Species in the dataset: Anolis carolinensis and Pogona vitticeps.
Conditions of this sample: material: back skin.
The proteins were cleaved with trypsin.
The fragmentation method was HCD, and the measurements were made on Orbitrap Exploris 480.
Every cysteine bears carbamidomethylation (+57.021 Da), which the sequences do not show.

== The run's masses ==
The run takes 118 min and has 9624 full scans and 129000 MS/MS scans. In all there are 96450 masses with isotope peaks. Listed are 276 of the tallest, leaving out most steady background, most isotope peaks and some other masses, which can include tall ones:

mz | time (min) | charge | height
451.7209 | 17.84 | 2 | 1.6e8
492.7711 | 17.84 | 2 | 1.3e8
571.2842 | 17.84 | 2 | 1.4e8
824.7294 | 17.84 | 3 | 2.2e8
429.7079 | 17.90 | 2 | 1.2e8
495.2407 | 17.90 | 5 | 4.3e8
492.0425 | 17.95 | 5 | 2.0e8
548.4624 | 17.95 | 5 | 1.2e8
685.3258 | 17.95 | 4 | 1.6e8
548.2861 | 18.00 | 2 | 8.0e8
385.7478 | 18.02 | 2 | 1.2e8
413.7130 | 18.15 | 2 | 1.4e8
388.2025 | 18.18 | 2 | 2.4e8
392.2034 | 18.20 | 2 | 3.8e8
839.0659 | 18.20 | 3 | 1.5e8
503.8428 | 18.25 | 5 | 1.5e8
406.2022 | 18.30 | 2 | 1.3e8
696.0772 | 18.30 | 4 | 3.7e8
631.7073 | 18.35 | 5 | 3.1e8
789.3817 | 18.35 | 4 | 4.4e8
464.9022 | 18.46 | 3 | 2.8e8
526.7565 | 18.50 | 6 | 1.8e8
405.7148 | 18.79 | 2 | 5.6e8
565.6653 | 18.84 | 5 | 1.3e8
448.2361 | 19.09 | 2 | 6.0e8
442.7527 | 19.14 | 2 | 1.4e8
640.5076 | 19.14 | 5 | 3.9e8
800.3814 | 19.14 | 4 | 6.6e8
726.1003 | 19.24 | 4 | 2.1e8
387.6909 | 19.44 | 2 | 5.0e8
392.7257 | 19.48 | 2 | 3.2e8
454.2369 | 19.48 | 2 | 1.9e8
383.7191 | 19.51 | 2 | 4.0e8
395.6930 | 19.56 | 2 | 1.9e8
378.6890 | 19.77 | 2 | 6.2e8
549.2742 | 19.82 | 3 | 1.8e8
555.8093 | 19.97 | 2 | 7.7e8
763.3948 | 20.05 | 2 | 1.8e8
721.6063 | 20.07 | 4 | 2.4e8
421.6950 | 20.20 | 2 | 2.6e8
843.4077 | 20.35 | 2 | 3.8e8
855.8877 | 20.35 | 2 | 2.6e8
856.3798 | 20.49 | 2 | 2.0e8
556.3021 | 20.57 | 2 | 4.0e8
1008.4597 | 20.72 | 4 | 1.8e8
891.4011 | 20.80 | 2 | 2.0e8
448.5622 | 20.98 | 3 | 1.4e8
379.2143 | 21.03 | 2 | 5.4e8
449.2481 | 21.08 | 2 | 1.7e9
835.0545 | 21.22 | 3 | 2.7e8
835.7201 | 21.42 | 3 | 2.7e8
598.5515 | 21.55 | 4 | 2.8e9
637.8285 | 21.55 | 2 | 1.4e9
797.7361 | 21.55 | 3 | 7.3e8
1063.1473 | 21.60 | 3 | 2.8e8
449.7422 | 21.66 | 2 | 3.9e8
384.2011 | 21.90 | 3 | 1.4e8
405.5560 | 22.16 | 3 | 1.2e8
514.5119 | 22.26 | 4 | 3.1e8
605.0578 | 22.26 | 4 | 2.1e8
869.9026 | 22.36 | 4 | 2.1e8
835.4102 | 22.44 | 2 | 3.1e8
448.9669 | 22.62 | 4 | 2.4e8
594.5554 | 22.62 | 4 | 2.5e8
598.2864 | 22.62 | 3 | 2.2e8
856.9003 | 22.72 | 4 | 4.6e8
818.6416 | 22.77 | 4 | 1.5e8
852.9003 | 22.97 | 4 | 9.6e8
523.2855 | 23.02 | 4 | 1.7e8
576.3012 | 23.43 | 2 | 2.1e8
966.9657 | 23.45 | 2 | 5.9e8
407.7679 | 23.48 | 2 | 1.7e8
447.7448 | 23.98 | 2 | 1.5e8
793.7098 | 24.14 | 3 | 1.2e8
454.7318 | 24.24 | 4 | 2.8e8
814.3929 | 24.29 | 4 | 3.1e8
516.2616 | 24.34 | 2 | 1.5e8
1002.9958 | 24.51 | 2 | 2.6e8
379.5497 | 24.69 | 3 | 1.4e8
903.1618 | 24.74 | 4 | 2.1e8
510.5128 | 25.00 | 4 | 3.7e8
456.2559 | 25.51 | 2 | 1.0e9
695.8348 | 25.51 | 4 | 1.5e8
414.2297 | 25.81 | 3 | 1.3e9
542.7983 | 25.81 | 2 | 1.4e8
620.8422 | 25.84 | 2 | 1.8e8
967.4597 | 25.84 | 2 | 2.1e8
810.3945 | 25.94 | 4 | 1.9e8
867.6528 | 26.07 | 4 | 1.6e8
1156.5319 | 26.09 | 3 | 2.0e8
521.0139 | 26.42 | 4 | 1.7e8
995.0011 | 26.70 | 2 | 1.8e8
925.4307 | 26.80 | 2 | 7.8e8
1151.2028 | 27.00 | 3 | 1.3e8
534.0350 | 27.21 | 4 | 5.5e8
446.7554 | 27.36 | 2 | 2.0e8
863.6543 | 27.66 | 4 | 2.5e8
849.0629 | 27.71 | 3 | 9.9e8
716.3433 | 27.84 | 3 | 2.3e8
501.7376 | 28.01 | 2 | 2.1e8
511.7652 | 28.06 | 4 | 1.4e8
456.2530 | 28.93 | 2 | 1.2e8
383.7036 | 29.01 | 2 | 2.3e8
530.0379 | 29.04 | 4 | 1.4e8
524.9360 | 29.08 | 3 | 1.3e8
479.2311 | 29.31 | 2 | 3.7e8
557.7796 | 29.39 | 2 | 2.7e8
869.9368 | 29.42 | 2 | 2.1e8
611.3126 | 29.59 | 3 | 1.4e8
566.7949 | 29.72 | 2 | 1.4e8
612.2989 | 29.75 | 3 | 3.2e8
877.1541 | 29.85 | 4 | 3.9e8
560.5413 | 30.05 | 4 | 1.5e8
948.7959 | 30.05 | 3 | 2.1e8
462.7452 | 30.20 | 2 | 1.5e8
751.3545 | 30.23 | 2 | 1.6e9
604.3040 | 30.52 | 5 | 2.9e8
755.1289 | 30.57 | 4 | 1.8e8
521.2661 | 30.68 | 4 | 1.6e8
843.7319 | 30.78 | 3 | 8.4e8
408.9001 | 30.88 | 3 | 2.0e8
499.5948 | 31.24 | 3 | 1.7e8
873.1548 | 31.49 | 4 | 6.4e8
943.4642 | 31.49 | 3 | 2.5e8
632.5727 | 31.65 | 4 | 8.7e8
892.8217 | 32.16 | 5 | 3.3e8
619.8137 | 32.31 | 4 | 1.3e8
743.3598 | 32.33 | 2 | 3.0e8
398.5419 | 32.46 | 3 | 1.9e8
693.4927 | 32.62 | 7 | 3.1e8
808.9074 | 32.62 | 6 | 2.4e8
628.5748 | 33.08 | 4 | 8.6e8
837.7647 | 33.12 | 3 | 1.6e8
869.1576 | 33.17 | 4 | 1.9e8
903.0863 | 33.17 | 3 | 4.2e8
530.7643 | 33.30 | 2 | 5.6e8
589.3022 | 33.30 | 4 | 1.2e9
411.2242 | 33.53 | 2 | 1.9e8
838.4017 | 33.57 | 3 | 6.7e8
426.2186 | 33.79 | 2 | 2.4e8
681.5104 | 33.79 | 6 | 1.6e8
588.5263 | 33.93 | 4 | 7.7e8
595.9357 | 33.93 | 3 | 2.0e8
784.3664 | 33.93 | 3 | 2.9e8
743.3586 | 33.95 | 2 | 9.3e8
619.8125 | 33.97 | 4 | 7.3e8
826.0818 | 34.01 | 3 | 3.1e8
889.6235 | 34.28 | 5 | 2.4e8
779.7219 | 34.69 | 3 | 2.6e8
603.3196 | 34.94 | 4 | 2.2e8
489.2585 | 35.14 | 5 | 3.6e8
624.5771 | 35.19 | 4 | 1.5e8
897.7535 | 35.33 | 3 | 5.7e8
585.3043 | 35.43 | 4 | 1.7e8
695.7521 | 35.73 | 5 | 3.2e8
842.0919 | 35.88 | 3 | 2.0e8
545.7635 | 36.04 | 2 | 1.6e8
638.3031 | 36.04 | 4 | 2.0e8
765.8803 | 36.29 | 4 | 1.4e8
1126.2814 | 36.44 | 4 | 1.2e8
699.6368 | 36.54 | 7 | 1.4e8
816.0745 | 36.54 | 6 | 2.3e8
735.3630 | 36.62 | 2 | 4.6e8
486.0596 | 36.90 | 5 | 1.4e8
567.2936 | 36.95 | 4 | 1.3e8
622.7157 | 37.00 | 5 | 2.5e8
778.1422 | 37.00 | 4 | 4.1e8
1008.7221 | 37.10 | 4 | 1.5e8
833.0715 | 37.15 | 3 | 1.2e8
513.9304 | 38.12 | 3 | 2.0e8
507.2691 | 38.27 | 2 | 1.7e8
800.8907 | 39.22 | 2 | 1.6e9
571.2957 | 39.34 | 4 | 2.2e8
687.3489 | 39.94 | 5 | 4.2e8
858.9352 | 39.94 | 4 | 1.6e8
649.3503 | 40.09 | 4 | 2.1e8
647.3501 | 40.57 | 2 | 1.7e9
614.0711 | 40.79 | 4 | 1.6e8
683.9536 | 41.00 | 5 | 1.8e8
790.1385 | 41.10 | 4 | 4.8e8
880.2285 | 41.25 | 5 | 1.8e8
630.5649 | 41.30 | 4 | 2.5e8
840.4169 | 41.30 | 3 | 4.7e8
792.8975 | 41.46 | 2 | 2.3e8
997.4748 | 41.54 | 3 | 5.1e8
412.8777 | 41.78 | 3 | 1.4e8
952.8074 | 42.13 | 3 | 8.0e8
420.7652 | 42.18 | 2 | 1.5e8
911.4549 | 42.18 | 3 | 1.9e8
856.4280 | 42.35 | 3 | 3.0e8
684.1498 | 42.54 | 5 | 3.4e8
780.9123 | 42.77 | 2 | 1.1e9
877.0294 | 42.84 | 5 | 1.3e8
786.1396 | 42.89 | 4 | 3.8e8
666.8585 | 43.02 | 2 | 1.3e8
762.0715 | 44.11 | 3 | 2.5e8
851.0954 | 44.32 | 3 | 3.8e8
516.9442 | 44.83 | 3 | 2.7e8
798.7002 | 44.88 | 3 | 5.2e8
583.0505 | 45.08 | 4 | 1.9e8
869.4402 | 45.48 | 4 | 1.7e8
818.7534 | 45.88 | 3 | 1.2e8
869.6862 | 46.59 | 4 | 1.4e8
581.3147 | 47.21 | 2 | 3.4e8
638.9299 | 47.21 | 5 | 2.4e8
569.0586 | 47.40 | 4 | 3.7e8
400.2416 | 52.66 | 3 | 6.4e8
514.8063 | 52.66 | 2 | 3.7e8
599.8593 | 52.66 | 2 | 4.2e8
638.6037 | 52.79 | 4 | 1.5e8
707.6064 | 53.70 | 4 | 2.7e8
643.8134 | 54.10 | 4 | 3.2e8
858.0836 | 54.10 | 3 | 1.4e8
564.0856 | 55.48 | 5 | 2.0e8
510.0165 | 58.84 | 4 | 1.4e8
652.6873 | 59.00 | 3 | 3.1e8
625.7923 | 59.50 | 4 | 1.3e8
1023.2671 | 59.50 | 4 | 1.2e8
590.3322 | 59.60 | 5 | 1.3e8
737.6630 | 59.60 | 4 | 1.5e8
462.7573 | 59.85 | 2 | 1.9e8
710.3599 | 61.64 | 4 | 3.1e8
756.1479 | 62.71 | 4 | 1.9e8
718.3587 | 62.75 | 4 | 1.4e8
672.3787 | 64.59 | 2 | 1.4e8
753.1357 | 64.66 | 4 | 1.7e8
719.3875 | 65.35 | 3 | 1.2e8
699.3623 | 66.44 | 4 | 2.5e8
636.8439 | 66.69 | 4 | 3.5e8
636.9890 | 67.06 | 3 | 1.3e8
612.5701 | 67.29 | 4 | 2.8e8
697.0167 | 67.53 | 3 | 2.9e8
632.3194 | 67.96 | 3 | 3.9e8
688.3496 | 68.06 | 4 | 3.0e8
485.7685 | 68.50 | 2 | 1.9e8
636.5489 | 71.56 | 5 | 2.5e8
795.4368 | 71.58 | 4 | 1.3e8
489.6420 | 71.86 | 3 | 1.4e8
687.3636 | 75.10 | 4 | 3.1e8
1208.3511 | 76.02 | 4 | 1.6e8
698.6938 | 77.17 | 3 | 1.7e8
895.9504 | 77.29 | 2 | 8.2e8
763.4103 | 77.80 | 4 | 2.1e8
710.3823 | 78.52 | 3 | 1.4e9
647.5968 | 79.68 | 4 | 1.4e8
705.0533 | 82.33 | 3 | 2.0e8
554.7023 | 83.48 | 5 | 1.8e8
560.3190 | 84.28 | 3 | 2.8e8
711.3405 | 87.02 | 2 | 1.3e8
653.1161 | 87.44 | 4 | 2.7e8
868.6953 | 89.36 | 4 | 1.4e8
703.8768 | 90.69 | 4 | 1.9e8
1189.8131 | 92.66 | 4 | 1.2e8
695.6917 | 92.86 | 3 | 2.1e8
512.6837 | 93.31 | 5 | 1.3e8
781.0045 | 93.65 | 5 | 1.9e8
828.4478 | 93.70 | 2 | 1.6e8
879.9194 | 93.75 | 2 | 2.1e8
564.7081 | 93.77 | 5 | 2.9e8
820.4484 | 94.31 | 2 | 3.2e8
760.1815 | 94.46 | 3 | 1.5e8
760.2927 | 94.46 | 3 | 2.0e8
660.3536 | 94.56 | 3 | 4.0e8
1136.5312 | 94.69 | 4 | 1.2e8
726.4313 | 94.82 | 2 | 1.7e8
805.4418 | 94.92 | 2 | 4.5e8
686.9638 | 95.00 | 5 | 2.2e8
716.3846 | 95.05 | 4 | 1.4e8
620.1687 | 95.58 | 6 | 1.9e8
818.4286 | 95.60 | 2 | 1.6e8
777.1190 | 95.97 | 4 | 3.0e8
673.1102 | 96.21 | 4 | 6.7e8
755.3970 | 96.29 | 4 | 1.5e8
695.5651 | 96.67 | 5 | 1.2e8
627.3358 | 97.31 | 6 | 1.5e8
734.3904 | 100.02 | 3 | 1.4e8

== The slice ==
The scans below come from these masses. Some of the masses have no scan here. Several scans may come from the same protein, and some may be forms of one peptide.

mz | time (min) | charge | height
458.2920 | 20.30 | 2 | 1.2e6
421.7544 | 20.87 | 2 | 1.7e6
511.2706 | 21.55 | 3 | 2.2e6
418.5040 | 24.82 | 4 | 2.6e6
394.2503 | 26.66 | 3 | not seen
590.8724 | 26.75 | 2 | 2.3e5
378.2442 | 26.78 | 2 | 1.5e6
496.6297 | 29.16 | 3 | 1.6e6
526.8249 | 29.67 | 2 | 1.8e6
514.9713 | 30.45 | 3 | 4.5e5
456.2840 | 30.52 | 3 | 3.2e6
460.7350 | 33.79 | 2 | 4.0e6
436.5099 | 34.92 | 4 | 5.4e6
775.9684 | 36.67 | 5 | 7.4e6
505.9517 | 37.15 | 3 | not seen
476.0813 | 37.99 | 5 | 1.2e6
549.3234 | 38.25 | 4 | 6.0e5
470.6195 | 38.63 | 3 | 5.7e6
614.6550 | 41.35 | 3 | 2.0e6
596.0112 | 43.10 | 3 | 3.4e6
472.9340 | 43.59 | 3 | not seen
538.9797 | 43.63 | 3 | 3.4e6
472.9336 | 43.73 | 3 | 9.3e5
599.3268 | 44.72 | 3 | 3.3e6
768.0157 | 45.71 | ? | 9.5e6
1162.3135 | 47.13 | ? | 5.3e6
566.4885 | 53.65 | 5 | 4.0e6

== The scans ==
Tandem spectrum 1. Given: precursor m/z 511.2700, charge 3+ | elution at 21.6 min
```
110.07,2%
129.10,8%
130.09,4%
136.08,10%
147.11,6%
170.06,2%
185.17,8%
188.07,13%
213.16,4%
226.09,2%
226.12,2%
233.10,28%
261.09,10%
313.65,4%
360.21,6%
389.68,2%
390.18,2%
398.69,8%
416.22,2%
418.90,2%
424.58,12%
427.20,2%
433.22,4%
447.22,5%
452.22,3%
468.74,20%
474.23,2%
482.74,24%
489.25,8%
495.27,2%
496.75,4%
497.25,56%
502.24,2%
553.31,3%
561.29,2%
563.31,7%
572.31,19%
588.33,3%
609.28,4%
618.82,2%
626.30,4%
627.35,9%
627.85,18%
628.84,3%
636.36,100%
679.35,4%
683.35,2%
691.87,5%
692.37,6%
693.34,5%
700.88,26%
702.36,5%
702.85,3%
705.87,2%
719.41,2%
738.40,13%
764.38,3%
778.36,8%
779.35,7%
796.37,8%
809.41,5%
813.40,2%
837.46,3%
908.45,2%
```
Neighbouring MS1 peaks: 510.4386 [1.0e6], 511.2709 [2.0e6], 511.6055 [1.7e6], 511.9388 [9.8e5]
Peak labels: y1 +K (147.11), y6 (719.41), y6^2+ (360.21), y11^2+ (636.36), y11^3+ (424.58), y12^2+ +E (700.88), b2 +ME (261.09), b7 (813.40), b12^2+ (693.34), y1-H2O (129.10), y1-NH3 (130.09), y11-H2O^2+ (627.35), y11-NH3^2+ (627.85), y12-H2O^2+ (691.87), y12-NH3^2+ (692.37), b7-NH3 (796.37), b7-NH3^2+ (398.69), a2 (233.10), PVRAE internal (553.31)
First choice: MEPVRAETRVSEK 0.90

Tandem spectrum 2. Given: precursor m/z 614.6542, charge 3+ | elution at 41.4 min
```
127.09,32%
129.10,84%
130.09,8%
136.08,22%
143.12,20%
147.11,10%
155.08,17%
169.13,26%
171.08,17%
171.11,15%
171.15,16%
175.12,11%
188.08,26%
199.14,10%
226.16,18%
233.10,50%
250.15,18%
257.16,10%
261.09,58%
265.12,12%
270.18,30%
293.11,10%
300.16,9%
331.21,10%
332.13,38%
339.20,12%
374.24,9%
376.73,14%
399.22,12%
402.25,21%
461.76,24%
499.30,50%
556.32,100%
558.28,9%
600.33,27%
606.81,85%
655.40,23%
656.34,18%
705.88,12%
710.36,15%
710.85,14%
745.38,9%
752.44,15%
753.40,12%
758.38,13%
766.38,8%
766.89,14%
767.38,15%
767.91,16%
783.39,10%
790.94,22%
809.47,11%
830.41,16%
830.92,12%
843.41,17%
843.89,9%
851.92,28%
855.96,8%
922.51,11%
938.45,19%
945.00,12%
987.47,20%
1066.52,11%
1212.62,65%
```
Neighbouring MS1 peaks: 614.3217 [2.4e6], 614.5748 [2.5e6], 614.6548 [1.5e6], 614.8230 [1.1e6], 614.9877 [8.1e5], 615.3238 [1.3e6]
Peak labels: y1 +K (147.11), y3 +VQ (374.24), y5 +PE (600.33), y8 +EEE (987.47), y9^2+ +K (558.28), y10 +P (1212.62), y10^2+ (606.81), y11^2+ +V (656.34), y12^2+ +V (705.88), y14^2+ +AV (790.94), b2 +ME (261.09), b3 +A (332.13), y1-H2O (129.10), y1-NH3 (130.09), y2-H2O (257.16), a2 (233.10), AVV internal (270.18), EAV internal (300.16), EAVV internal (399.22)
First choice: MEAVVVPKEEEPEVQK via the M+1 peak 0.99

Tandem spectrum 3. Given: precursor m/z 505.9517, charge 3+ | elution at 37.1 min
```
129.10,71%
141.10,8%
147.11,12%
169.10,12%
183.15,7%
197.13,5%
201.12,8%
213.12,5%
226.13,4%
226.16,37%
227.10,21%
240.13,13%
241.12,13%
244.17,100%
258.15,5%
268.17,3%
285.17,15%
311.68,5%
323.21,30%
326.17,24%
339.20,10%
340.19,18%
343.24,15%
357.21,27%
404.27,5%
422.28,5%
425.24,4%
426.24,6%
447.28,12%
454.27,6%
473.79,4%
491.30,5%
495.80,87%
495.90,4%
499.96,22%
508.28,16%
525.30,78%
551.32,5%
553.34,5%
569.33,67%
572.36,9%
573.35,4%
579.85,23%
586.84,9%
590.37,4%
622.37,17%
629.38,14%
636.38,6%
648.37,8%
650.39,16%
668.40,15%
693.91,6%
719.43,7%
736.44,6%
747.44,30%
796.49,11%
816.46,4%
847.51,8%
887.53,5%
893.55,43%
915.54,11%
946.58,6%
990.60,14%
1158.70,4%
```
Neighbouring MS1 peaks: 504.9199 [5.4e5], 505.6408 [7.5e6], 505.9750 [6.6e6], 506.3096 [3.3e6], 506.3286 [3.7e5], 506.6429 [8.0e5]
Peak labels: y1 +K (147.11), y2 +P (244.17), y3 +V (343.24), y5 +PE (569.33), y5^2+ (285.17), y6 +V (668.40), y8 +PK (893.55), y8^2+ (447.28), y11 +PPA (1158.70), y11^2+ (579.85), b2 +EP (227.10), y1-H2O (129.10), y2-H2O (226.16), y4-H2O (454.27), y5-H2O (551.32), y6-H2O (650.39), y9-H2O (946.58), y9-H2O^2+ (473.79), VPE internal (326.17), PKVP internal (422.28), VPEV internal (425.24), PPAPK internal (491.30), PPAPKV internal (590.37)
First choice: EPEPPAPKVPEVPK via the M+2 peak 0.90 or EPEPAPPKVPEVPK via the M+2 peak 0.10
These differ by one swap of neighbours.

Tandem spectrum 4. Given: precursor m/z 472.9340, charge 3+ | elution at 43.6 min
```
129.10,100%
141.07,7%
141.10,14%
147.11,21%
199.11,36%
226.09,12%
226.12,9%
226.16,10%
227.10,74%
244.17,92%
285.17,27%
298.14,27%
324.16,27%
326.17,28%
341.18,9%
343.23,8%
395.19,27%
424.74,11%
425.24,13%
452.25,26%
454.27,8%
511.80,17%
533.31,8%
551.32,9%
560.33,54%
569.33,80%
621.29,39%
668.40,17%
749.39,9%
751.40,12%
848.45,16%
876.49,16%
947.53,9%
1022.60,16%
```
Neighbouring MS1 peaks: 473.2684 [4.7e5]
Peak labels: y1 +K (147.11), y2 +P (244.17), y3 +V (343.23), y5 +PE (569.33), y5^2+ (285.17), y6 +V (668.40), y9 +PEK (1022.60), y9^2+ (511.80), y10^2+ +P (560.33), b2 +PE (227.10), b3 +A (298.14), b4 +P (395.19), b6 +PE (621.29), b7 +K (749.39), b8 +V (848.45), y1-H2O (129.10), y2-H2O (226.16), y4-H2O (454.27), y5-H2O (551.32), a2 (199.11), PPE internal (324.16), VPE internal (326.17), VPEV internal (425.24), PPEK internal (452.25)
First choice: PEAPPEKVPEVPK 0.99

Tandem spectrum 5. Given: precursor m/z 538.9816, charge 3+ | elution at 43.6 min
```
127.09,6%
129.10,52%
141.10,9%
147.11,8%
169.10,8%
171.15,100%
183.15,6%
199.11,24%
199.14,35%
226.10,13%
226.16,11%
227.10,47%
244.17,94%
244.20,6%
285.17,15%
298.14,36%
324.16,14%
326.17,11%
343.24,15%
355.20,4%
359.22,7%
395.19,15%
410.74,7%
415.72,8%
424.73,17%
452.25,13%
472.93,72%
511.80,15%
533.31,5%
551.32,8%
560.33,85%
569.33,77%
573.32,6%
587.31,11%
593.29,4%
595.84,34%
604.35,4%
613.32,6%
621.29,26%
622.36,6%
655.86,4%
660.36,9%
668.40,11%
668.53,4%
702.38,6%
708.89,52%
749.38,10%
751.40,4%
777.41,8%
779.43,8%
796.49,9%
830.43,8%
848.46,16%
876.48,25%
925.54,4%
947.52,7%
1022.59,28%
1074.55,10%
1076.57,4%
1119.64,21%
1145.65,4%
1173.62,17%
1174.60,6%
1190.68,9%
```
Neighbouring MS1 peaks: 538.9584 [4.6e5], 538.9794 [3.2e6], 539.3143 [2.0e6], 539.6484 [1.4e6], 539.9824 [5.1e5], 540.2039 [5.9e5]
Against scan 4, the neutral mass is about 198.14 Da heavier. Recurring here: that scan's y2, y3, y5, y5^2+, y6, y9, y9^2+ and y10^2+. Moved by the same mass: that scan's b7 to 947.52 (b9 here).
Peak labels: y1 +K (147.11), y2 +P (244.17), y3 +V (343.24), y5 +PE (569.33), y5^2+ (285.17), y6 +V (668.40), y7 +K (796.49), y8 +E (925.54), y9 +P (1022.59), y9^2+ (511.80), y10 +P (1119.64), y10^2+ (560.33), y11 +A (1190.68), y11^2+ (595.84), y12^2+ +E (660.36), y13^2+ +P (708.89), y13^3+ (472.93), b2 +VV (199.14), b9 (947.52), y1-H2O (129.10), y2-H2O (226.16), y5-H2O (551.32), a2 (171.15), AP-CO internal (141.10), AP internal (169.10), PE-CO internal (199.11), PE internal (227.10), PEA internal (298.14), PPE internal (324.16), VPE internal (326.17), PEK internal (355.20), PEAP internal (395.19), PPEK internal (452.25), PEAPPE internal (621.29)
First choice: VVPEAPPEKVPEVPK 0.90

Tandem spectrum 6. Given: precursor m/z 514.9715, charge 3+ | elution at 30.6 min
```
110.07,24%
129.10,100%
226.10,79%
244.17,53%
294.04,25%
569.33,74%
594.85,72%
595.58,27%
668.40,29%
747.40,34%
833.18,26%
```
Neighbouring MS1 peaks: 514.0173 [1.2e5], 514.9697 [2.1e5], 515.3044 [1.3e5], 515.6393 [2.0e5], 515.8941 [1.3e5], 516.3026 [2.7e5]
Peak labels: y2 +PK (244.17), y5 +PEV (569.33), y6 +V (668.40), y11^2+ (594.85), b7 (747.40), y1-H2O (129.10)
First choice: KPEPPPTKVPEVPK 0.90

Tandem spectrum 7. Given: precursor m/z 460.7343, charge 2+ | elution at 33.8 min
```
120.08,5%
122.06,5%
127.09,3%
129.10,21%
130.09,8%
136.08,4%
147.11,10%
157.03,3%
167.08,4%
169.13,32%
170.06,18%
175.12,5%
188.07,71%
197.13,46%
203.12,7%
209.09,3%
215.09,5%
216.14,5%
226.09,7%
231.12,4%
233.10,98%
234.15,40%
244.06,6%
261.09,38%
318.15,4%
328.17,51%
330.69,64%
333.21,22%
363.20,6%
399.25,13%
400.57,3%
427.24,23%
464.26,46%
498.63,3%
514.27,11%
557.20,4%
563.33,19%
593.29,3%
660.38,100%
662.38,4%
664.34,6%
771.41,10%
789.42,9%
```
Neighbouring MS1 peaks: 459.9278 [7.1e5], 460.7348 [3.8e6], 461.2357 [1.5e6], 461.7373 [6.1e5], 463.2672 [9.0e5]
Peak labels: y1 +K (147.11), y2 +S (234.15), y3 +V (333.21), y4 +M (464.26), y5 +V (563.33), y6 +P (660.38), y6^2+ (330.69), y7 +E (789.42), b2 +ME (261.09), y1-H2O (129.10), y1-NH3 (130.09), y2-H2O (216.14), y7-H2O (771.41), a2 (233.10), PV-CO internal (169.13), PV internal (197.13), MVS internal (318.15), PVM internal (328.17), PVMV internal (427.24), PVMVS internal (514.27)
First choice: MEPVMVSK 0.99

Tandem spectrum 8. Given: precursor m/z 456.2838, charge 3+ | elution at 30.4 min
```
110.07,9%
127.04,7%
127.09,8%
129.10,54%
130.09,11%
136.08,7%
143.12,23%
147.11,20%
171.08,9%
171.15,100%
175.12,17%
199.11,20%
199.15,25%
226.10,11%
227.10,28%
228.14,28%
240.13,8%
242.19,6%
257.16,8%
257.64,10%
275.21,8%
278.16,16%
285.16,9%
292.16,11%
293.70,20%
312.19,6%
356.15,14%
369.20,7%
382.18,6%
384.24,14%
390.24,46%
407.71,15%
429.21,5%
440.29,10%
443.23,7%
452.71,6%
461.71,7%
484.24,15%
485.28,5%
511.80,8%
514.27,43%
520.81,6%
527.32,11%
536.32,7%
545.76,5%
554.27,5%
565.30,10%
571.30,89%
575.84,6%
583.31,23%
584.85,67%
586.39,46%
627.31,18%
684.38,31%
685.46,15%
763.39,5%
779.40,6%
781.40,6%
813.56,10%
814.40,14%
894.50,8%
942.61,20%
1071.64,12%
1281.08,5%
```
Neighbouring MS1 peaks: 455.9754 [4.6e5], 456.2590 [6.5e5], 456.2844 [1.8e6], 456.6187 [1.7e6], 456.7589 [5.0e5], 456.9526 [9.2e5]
Peak labels: y1 +K (147.11), y2 +K (275.21), y5 +PTL (586.39), y5^2+ (293.70), y6 +V (685.46), y7 +K (813.56), y8 +E (942.61), y9 +E (1071.64), y9^2+ (536.32), y10^2+ +P (584.85), y10^3+ (390.24), b2 +VV (199.15), y1-H2O (129.10), y1-NH3 (130.09), y9-H2O^2+ (527.32), y10-H2O^2+ (575.84), a2 (171.15), PTL internal (312.19), PEE internal (356.15), PTLK internal (440.29), PEEK internal (484.24), PEEKV internal (583.31)
First choice: VVPEEKVPTLKK 0.99

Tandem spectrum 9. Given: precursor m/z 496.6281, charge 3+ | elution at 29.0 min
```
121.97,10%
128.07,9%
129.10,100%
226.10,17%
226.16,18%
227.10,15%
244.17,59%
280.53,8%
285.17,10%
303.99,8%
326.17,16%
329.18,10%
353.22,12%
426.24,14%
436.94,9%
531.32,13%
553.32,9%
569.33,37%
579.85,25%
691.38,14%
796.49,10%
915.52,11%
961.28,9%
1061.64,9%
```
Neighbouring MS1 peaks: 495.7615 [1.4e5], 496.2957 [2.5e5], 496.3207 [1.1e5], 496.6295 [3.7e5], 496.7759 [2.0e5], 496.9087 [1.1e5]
Peak labels: y2 +PK (244.17), y5 +PEV (569.33), y5^2+ (285.17), y7 +KV (796.49), y10 +PPA (1061.64), y10^2+ (531.32), y11^2+ +P (579.85), b3 +KAE (329.18), b4 +P (426.24), b7 +PPA (691.38), y1-H2O (129.10), y2-H2O (226.16), EP internal (227.10), VPE internal (326.17)
First choice: KAEPPPAKVPEVPK via the M+1 peak 0.85

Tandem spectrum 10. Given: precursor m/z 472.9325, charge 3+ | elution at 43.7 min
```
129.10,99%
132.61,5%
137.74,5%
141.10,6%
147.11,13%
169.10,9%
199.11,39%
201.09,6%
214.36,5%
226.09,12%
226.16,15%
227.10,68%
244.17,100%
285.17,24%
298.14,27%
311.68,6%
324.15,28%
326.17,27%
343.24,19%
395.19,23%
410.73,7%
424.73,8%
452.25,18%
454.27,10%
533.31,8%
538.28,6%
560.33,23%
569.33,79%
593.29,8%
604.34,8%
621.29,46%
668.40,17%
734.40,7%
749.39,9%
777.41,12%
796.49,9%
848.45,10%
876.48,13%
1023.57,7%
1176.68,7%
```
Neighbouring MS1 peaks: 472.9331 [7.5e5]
Same precursor as scan 4 and at about the same time. The peaks in common include scan 4's b8, y1, y2, y3, y5, y5^2+, y6 and y10^2+.
Peak labels: y1 +K (147.11), y2 +P (244.17), y3 +V (343.24), y5 +PE (569.33), y5^2+ (285.17), y6 +V (668.40), y7 +K (796.49), y10^2+ +PPE (560.33), b2 +PE (227.10), b3 +A (298.14), b4 +P (395.19), b6 +PE (621.29), b7 +K (749.39), b8 +V (848.45), b8^2+ (424.73), y1-H2O (129.10), y2-H2O (226.16), y4-H2O (454.27), a2 (199.11), AP-CO internal (141.10), AP internal (169.10), EA internal (201.09), PPE internal (324.15), VPE internal (326.17), PPEK internal (452.25)
First choice: PEAPPEKVPEVPK 0.99

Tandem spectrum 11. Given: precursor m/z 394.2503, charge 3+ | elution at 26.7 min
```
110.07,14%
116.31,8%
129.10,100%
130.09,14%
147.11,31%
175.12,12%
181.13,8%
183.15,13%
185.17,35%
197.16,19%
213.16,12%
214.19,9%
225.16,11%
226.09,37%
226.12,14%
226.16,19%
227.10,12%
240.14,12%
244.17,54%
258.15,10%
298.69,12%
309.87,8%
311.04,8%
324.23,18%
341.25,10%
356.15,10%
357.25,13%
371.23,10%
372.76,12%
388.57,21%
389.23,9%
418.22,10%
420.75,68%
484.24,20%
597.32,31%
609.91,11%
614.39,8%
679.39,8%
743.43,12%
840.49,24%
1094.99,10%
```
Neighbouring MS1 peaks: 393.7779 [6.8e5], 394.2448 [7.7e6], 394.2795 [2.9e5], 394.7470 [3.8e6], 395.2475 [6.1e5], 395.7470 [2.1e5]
Peak labels: y1 +K (147.11), y2 +P (244.17), y3 +I (357.25), y5 +EK (614.39), y6 +E (743.43), y7 +P (840.49), y7^2+ (420.75), b3 +KIV (341.25), y1-H2O (129.10), y1-NH3 (130.09), y2-H2O (226.16), y5-H2O^2+ (298.69), b2-NH3 (225.16), b3-NH3 (324.23), a2 (214.19), precursor-NH3^3+ (388.57), PEE internal (356.15), EKI internal (371.23), PEEK internal (484.24), PEEKI internal (597.32)
First choice: KIVPEEKIPK 0.99

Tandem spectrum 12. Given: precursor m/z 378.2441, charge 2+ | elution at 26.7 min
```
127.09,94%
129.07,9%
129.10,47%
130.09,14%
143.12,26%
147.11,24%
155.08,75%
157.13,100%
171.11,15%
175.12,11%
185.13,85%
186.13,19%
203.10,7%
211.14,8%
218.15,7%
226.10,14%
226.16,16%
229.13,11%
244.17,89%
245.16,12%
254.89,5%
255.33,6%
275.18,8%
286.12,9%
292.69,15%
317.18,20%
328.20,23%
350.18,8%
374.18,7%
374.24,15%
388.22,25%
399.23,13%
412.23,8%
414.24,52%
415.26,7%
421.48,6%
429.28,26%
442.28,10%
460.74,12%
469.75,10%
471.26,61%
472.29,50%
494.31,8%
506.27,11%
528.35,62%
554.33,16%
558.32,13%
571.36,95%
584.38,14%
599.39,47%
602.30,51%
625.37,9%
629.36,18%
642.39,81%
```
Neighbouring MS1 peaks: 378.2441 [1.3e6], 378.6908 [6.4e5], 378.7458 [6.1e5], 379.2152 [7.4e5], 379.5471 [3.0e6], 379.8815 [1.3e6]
Peak labels: y1 +K (147.11), y2 +P (244.17), y4 +GK(+43.01) (472.29), y5 +V (571.36), y6 +A (642.39), b2 +IA (185.13), y1-H2O (129.10), y1-NH3 (130.09), y2-H2O (226.16), y5-NH3 (554.33), y6-NH3 (625.37), b5-H2O (494.31), a2 (157.13), VGK(+43.01) internal (328.20), AVGK(+43.01) internal (399.23)
First choice: IAVGK(+43.01)PK 0.90

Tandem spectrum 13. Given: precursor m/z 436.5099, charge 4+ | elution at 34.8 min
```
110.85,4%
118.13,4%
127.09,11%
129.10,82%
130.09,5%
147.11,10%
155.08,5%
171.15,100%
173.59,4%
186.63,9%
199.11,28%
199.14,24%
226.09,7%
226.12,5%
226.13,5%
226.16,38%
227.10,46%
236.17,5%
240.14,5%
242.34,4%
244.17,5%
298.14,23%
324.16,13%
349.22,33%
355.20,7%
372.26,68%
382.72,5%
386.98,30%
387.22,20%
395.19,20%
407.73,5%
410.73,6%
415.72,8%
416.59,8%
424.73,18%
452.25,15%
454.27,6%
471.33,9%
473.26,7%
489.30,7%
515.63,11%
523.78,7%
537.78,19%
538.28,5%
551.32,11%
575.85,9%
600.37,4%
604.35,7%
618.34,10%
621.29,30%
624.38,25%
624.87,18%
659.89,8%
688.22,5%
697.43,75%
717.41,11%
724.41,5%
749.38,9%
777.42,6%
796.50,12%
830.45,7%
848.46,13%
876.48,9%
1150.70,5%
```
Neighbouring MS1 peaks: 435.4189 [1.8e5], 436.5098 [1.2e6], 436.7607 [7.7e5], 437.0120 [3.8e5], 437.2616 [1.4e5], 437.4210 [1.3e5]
Against scan 5, this peptide measures about 128.09 Da heavier. The peaks in common include scan 5's b2 and y1. Shifted by that mass, divided by the ion's charge: that scan's y2 to 372.26 (y3 here), y3 to 471.33 (y4 here), y5 to 697.43 (y6 here), y5^2+ to 349.22 (y6^2+ here), y6 to 796.50 (y7 here).
Peak labels: y1 +K (147.11), y3 +PK (372.26), y3^2+ (186.63), y4 +V (471.33), y4^2+ (236.17), y5 +E (600.37), y6 +P (697.43), y6^2+ (349.22), y7 +V (796.50), y10 +PEK (1150.70), y10^2+ (575.85), y11^2+ +P (624.38), y11^3+ (416.59), y12^2+ +A (659.89), y13^2+ +E (724.41), y14^3+ +P (515.63), y14^4+ (386.98), b2 +VV (199.14), y1-H2O (129.10), y1-NH3 (130.09), a2 (171.15), PE-CO internal (199.11), PK internal (226.16), PE internal (227.10), PEA internal (298.14), PPE internal (324.16), PEK internal (355.20), PEAP internal (395.19), PPEK internal (452.25), PPEKV internal (551.32), PEAPPE internal (621.29), y14^4+ M+1 (387.22)
First choice: VVPEAPPEKVPEVPKK 0.99

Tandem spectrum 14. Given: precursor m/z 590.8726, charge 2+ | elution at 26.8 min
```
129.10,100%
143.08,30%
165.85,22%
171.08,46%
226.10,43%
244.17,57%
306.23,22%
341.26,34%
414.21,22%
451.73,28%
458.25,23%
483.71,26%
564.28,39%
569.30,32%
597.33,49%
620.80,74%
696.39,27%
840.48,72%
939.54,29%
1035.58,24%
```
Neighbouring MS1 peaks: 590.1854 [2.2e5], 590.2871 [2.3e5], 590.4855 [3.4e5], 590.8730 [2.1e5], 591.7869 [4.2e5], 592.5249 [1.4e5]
Same neutral mass as scan 11, at another charge and at about the same time. Shared peaks include that scan's b3, y2 and y7.
Peak labels: y2 +PK (244.17), y7 (840.48), b3 +KIV (341.26), b6 +PEE (696.39), y1-H2O (129.10)
First choice: KIVPEEKIPK 0.90

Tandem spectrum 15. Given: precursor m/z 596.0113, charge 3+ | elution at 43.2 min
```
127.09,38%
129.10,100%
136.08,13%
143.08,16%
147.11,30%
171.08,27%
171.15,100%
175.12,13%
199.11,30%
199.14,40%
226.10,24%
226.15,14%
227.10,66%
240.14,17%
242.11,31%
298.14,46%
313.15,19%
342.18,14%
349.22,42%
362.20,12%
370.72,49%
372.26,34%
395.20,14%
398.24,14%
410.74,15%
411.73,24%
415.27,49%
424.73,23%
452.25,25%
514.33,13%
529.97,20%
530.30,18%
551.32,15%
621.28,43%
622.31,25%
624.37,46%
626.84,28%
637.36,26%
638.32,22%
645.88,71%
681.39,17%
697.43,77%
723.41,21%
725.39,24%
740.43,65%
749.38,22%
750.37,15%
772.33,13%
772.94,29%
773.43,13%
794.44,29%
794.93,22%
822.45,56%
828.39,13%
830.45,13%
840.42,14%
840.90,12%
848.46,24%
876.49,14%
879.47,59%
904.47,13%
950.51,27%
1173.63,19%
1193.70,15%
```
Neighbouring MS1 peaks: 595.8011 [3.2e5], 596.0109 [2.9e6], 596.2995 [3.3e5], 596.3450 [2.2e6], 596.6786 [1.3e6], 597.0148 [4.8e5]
Against scan 13, the neutral mass is about 43.00 Da heavier. The peaks in common include that scan's b2 and y1. Moved by the same mass, divided by the ion's charge: that scan's y3 to 415.27, y4 to 514.33, y6 to 740.43, y6^2+ to 370.72, y10 to 1193.70.
Peak labels: y1 +K (147.11), y3 +PK(+43.01) (415.27), y4 +V (514.33), y6 +PE (740.43), y6^2+ (370.72), y10 (1193.70), y11^2+ +P (645.88), y12^2+ +A (681.39), y14^2+ +PE (794.44), b2 +VV (199.14), y1-H2O (129.10), y3-NH3 (398.24), y6-NH3 (723.41), y6-NH3^2+ (362.20), y11-NH3^2+ (637.36), a2 (171.15), PEA internal (298.14), PEAP internal (395.20), PPEK internal (452.25), PPEKV internal (551.32)
First choice: VVPEAPPEKVPEVPK(+43.01)K 0.90

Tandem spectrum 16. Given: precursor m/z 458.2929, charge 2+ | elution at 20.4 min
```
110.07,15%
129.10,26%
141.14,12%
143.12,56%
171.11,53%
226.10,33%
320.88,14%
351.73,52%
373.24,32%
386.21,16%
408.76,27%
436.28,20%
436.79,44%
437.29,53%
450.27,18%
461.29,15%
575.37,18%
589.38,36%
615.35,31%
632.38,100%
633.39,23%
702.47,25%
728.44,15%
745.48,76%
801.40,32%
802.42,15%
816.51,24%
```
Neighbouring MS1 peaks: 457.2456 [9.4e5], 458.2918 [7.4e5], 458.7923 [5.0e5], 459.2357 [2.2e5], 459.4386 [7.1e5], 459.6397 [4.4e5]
Peak labels: y4 (575.37), y5 +G (632.38), y6 +I (745.48), y6^2+ (373.24), y7 +A (816.51), y7^2+ (408.76), b2 +VA (171.11), y1-H2O (129.10), y5-NH3 (615.35), y6-NH3 (728.44), a2 (143.12)
First choice: VAIGK(+43.01)TRK 0.85

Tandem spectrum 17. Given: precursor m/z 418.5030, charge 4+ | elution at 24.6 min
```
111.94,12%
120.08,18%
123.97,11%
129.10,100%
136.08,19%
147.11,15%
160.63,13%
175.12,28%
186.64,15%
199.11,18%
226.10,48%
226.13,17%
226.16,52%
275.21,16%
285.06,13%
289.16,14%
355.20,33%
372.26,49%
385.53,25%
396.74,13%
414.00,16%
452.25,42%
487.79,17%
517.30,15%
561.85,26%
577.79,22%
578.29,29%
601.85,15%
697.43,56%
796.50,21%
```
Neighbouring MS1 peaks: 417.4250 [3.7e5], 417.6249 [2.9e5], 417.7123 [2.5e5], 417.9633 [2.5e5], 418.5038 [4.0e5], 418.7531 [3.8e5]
Against scan 6, this peptide measures about 128.09 Da heavier. Moved by the same mass: scan 6's y2 to 372.26 (y3 here), y5 to 697.43 (y6 here), y6 to 796.50 (y7 here).
Peak labels: y1 +K (147.11), y2 +K (275.21), y3 +P (372.26), y3^2+ (186.64), y6 +PEV (697.43), y7 +V (796.50), y10^2+ +PTK (561.85), b2 +KP (226.16), b3 +E (355.20), b4 +P (452.25), b9^2+ (487.79), y1-H2O (129.10), precursor-H2O^4+ (414.00), PT internal (199.11)
First choice: KPEPPPTKVPEVPKK 0.99

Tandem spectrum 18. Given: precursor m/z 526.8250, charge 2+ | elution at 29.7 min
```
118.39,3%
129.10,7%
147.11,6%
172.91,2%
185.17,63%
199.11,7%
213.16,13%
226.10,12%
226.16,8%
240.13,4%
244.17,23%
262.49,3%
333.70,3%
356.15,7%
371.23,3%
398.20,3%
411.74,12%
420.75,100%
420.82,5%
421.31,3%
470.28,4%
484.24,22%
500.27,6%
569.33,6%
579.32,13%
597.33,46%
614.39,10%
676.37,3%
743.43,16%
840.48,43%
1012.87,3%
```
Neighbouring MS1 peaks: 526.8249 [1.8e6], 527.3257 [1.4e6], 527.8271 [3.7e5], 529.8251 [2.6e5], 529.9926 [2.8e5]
Against scan 11, the neutral mass is about 128.09 Da lighter. Recurring here: scan 11's y1, y2, y5, y6, y7 and y7^2+. Shifted by that mass: scan 11's b3 to 213.16 (b2 here).
Peak labels: y1 +K (147.11), y2 +P (244.17), y5 +EKI (614.39), y6 +E (743.43), y7 +P (840.48), y7^2+ (420.75), y8^2+ +V (470.28), b2 +IV (213.16), y1-H2O (129.10), y2-H2O (226.16), y7-H2O^2+ (411.74), a2 (185.17), PEE internal (356.15), EKI internal (371.23), PEEK internal (484.24), EEKI internal (500.27), PEEKI internal (597.33)
First choice: IVPEEKIPK 0.95

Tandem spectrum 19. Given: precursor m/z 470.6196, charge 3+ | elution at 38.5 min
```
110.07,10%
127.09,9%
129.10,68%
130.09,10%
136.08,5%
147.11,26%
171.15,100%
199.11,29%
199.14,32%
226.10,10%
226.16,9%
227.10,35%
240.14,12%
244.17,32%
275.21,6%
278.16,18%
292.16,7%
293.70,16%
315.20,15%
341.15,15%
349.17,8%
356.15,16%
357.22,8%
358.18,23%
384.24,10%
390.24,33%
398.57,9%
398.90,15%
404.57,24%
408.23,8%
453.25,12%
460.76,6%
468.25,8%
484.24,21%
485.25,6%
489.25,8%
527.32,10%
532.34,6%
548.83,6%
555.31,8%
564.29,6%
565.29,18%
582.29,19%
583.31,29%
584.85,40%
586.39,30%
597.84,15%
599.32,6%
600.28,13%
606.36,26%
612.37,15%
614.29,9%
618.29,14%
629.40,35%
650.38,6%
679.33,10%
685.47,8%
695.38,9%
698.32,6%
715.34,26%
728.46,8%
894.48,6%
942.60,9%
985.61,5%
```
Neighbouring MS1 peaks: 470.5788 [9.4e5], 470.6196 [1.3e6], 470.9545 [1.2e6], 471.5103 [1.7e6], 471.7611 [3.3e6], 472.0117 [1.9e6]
Peak labels: y1 +K (147.11), y4 +TLK(+43.01) (532.34), y5 +P (629.40), y5^2+ (315.20), y6 +V (728.46), y8 +EK (985.61), y10^2+ +PE (606.36), y10^3+ (404.57), b2 +VV (199.14), y1-H2O (129.10), y1-NH3 (130.09), y5-NH3 (612.37), y9-H2O^2+ (548.83), y10-NH3^2+ (597.84), a2 (171.15), PEE internal (356.15), PEEK internal (484.24), PEEKV internal (583.31)
First choice: VVPEEKVPTLK(+43.01)K 0.40 or (+43.01)-VVPEEKVPTLKK 0.10 or VVPEEK(+43.01)VPTLKK 0.10
Same sequence; the site is what is uncertain.

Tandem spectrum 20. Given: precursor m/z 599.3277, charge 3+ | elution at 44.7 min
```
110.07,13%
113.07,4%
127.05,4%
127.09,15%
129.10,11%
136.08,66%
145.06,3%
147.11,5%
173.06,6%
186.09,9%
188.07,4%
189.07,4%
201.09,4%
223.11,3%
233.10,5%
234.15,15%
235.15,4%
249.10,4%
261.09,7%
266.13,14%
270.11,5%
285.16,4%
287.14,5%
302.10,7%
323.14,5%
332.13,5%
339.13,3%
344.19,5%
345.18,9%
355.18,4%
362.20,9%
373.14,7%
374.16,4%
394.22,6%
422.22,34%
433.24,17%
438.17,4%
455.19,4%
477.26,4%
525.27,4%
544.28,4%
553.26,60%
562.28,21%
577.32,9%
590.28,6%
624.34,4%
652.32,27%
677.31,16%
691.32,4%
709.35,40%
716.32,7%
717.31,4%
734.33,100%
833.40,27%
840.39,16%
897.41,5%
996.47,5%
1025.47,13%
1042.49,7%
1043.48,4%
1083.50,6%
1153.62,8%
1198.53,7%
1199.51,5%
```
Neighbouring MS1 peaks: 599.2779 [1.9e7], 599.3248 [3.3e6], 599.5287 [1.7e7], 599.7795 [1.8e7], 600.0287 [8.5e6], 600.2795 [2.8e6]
Peak labels: y1 +K (147.11), y10 (1153.62), y10^2+ (577.32), b2 +ME (261.09), b3 +A (332.13), b5 +VI (544.28), y1-H2O (129.10), a2 (233.10)
First choice: MEAVIVPKEEAPQVQK 0.35

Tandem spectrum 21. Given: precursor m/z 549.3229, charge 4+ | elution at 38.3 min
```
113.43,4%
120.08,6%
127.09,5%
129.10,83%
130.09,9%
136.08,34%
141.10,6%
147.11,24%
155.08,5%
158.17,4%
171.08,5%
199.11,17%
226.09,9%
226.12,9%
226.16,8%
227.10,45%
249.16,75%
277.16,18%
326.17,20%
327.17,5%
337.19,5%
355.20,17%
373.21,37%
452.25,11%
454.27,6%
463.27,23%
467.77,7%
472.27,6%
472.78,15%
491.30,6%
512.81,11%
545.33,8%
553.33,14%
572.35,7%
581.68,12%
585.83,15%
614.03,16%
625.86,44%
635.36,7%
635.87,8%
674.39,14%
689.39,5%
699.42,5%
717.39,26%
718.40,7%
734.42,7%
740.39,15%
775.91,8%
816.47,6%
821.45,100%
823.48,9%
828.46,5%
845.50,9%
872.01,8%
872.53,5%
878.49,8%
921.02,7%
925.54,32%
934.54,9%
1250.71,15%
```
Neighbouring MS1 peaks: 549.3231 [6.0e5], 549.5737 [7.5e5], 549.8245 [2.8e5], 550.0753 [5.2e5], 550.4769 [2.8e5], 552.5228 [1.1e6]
Peak labels: y1 +K (147.11), y3 +PE (373.21), y4 +V (472.27), y8 (925.54), y8^2+ (463.27), y9^2+ +V (512.81), y11 +PE (1250.71), y11^2+ (625.86), y15^2+ (823.48), y16^2+ +P (872.01), y16^3+ (581.68), y17^3+ +P (614.03), y19^3+ +PE (689.39), b2 +KP (226.16), b3 +E (355.20), b4 +P (452.25), b7 +PPA (717.39), b8 +K (845.50), b9^2+ +V (472.78), b11^2+ +PE (585.83), b12^2+ +V (635.36), y1-H2O (129.10), y1-NH3 (130.09), y4-H2O (454.27), y5-H2O (553.33), b3-H2O (337.19), b8-NH3 (828.46), PE-CO internal (199.11), PE internal (227.10), VPE internal (326.17), PPPAK internal (491.30)
First choice: KPEPPPAKVPEVPEKVVPEK 0.99

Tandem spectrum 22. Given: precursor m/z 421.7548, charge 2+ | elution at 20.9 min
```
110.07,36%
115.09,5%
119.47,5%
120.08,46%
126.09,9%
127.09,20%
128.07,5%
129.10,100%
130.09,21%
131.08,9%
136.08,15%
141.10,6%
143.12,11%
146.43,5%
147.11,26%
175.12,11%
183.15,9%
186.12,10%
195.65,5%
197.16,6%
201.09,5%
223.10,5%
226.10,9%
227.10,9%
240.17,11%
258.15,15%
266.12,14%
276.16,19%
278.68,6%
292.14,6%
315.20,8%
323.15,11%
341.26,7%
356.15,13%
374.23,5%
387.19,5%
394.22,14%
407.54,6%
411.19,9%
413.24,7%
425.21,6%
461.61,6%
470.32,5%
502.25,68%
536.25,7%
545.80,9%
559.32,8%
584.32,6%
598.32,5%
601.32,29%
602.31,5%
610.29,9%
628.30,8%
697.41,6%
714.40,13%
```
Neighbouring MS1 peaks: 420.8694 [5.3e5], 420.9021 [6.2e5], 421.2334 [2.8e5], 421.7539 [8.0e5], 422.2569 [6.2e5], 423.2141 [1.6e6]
Peak labels: y1 +K (147.11), y2 +E (276.16), y4 +PE (502.25), y5 +V (601.32), y6 +L (714.40), b3 +KLV (341.26), y1-H2O (129.10), y1-NH3 (130.09), y2-H2O (258.15), y3-H2O (387.19), precursor-NH3^2+ (413.24), PEE internal (356.15)
First choice: KLVPEEK 0.50 or KIVPEEK 0.50
These differ only by I and L, which have the same mass.

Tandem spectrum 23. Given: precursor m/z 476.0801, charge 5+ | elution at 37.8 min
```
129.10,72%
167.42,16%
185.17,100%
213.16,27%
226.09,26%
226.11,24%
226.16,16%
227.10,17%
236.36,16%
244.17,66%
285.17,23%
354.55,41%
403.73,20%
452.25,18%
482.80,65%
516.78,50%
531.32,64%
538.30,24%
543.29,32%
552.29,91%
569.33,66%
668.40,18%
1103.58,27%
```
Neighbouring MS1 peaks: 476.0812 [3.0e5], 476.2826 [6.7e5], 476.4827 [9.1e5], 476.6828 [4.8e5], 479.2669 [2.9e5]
Peak labels: y2 +PK (244.17), y5 +PEV (569.33), y5^2+ (285.17), y6 +V (668.40), y9^2+ +PAK (482.80), y10^2+ +P (531.32), y10^3+ (354.55), b2 +VI (213.16), y1-H2O (129.10), y2-H2O (226.16), a2 (185.17), PE internal (227.10), KPPE internal (452.25)
First choice: VIPEKKPPEPEAPPAKVPEVPK 0.90

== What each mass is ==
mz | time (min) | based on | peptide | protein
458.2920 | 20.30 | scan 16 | VAIGK(+43.01)TRK | TTN
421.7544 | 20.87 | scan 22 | KLVPEEK (I or L uncertain) | TTN
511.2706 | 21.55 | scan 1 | MEPVRAETRVSEK | TTN
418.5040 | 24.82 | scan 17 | KPEPPPTKVPEVPKK | TTN
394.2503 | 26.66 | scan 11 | KIVPEEKIPK | TTN
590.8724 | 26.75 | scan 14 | KIVPEEKIPK | TTN
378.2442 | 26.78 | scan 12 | IAVGK(+43.01)PK | TTN
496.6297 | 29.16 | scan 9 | KAEPPPAKVPEVPK via the M+1 peak | TTN
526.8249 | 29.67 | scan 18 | IVPEEKIPK | TTN
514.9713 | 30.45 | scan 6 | KPEPPPTKVPEVPK | TTN
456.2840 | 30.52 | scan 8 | VVPEEKVPTLKK | TTN
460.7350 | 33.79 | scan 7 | MEPVMVSK | TTN
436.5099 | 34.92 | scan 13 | VVPEAPPEKVPEVPKK | TTN
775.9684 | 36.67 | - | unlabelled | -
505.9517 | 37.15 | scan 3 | EPEPPAPKVPEVPK via the M+2 peak | TTN
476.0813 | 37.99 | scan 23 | VIPEKKPPEPEAPPAKVPEVPK | TTN
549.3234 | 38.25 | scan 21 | KPEPPPAKVPEVPEKVVPEK | TTN
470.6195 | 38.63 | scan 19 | VVPEEKVPTLK(+43.01)K (only a guess) | TTN, if the peptide is right
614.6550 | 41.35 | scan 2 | MEAVVVPKEEEPEVQK via the M+1 peak | TTN
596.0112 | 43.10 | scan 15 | VVPEAPPEKVPEVPK(+43.01)K | TTN
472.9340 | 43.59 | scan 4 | PEAPPEKVPEVPK | TTN
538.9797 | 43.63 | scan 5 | VVPEAPPEKVPEVPK | TTN
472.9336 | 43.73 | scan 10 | PEAPPEKVPEVPK | TTN
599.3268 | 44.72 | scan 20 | MEAVIVPKEEAPQVQK (only a guess) | TTN, if the peptide is right
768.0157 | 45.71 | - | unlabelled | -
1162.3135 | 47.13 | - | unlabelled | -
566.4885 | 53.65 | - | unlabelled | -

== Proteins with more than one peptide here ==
- Scans 1, 2, 3, 4, 5, 6, 7, 8, 9, 10, 11, 12, 13, 14, 15, 16, 17, 18, 21, 22 and 23: 18 peptides of Titin (TTN, A0ABM5EUM0). These scans cover residues 11804-11819, 11939-11951, 11961-11976, 12078-12084, 12174-12188, 12195-12216, 12249-12268, 12330-12343, 12345-12390 and 12392-12403 of its 35318 residues. Scans 19 and 20 may belong here too.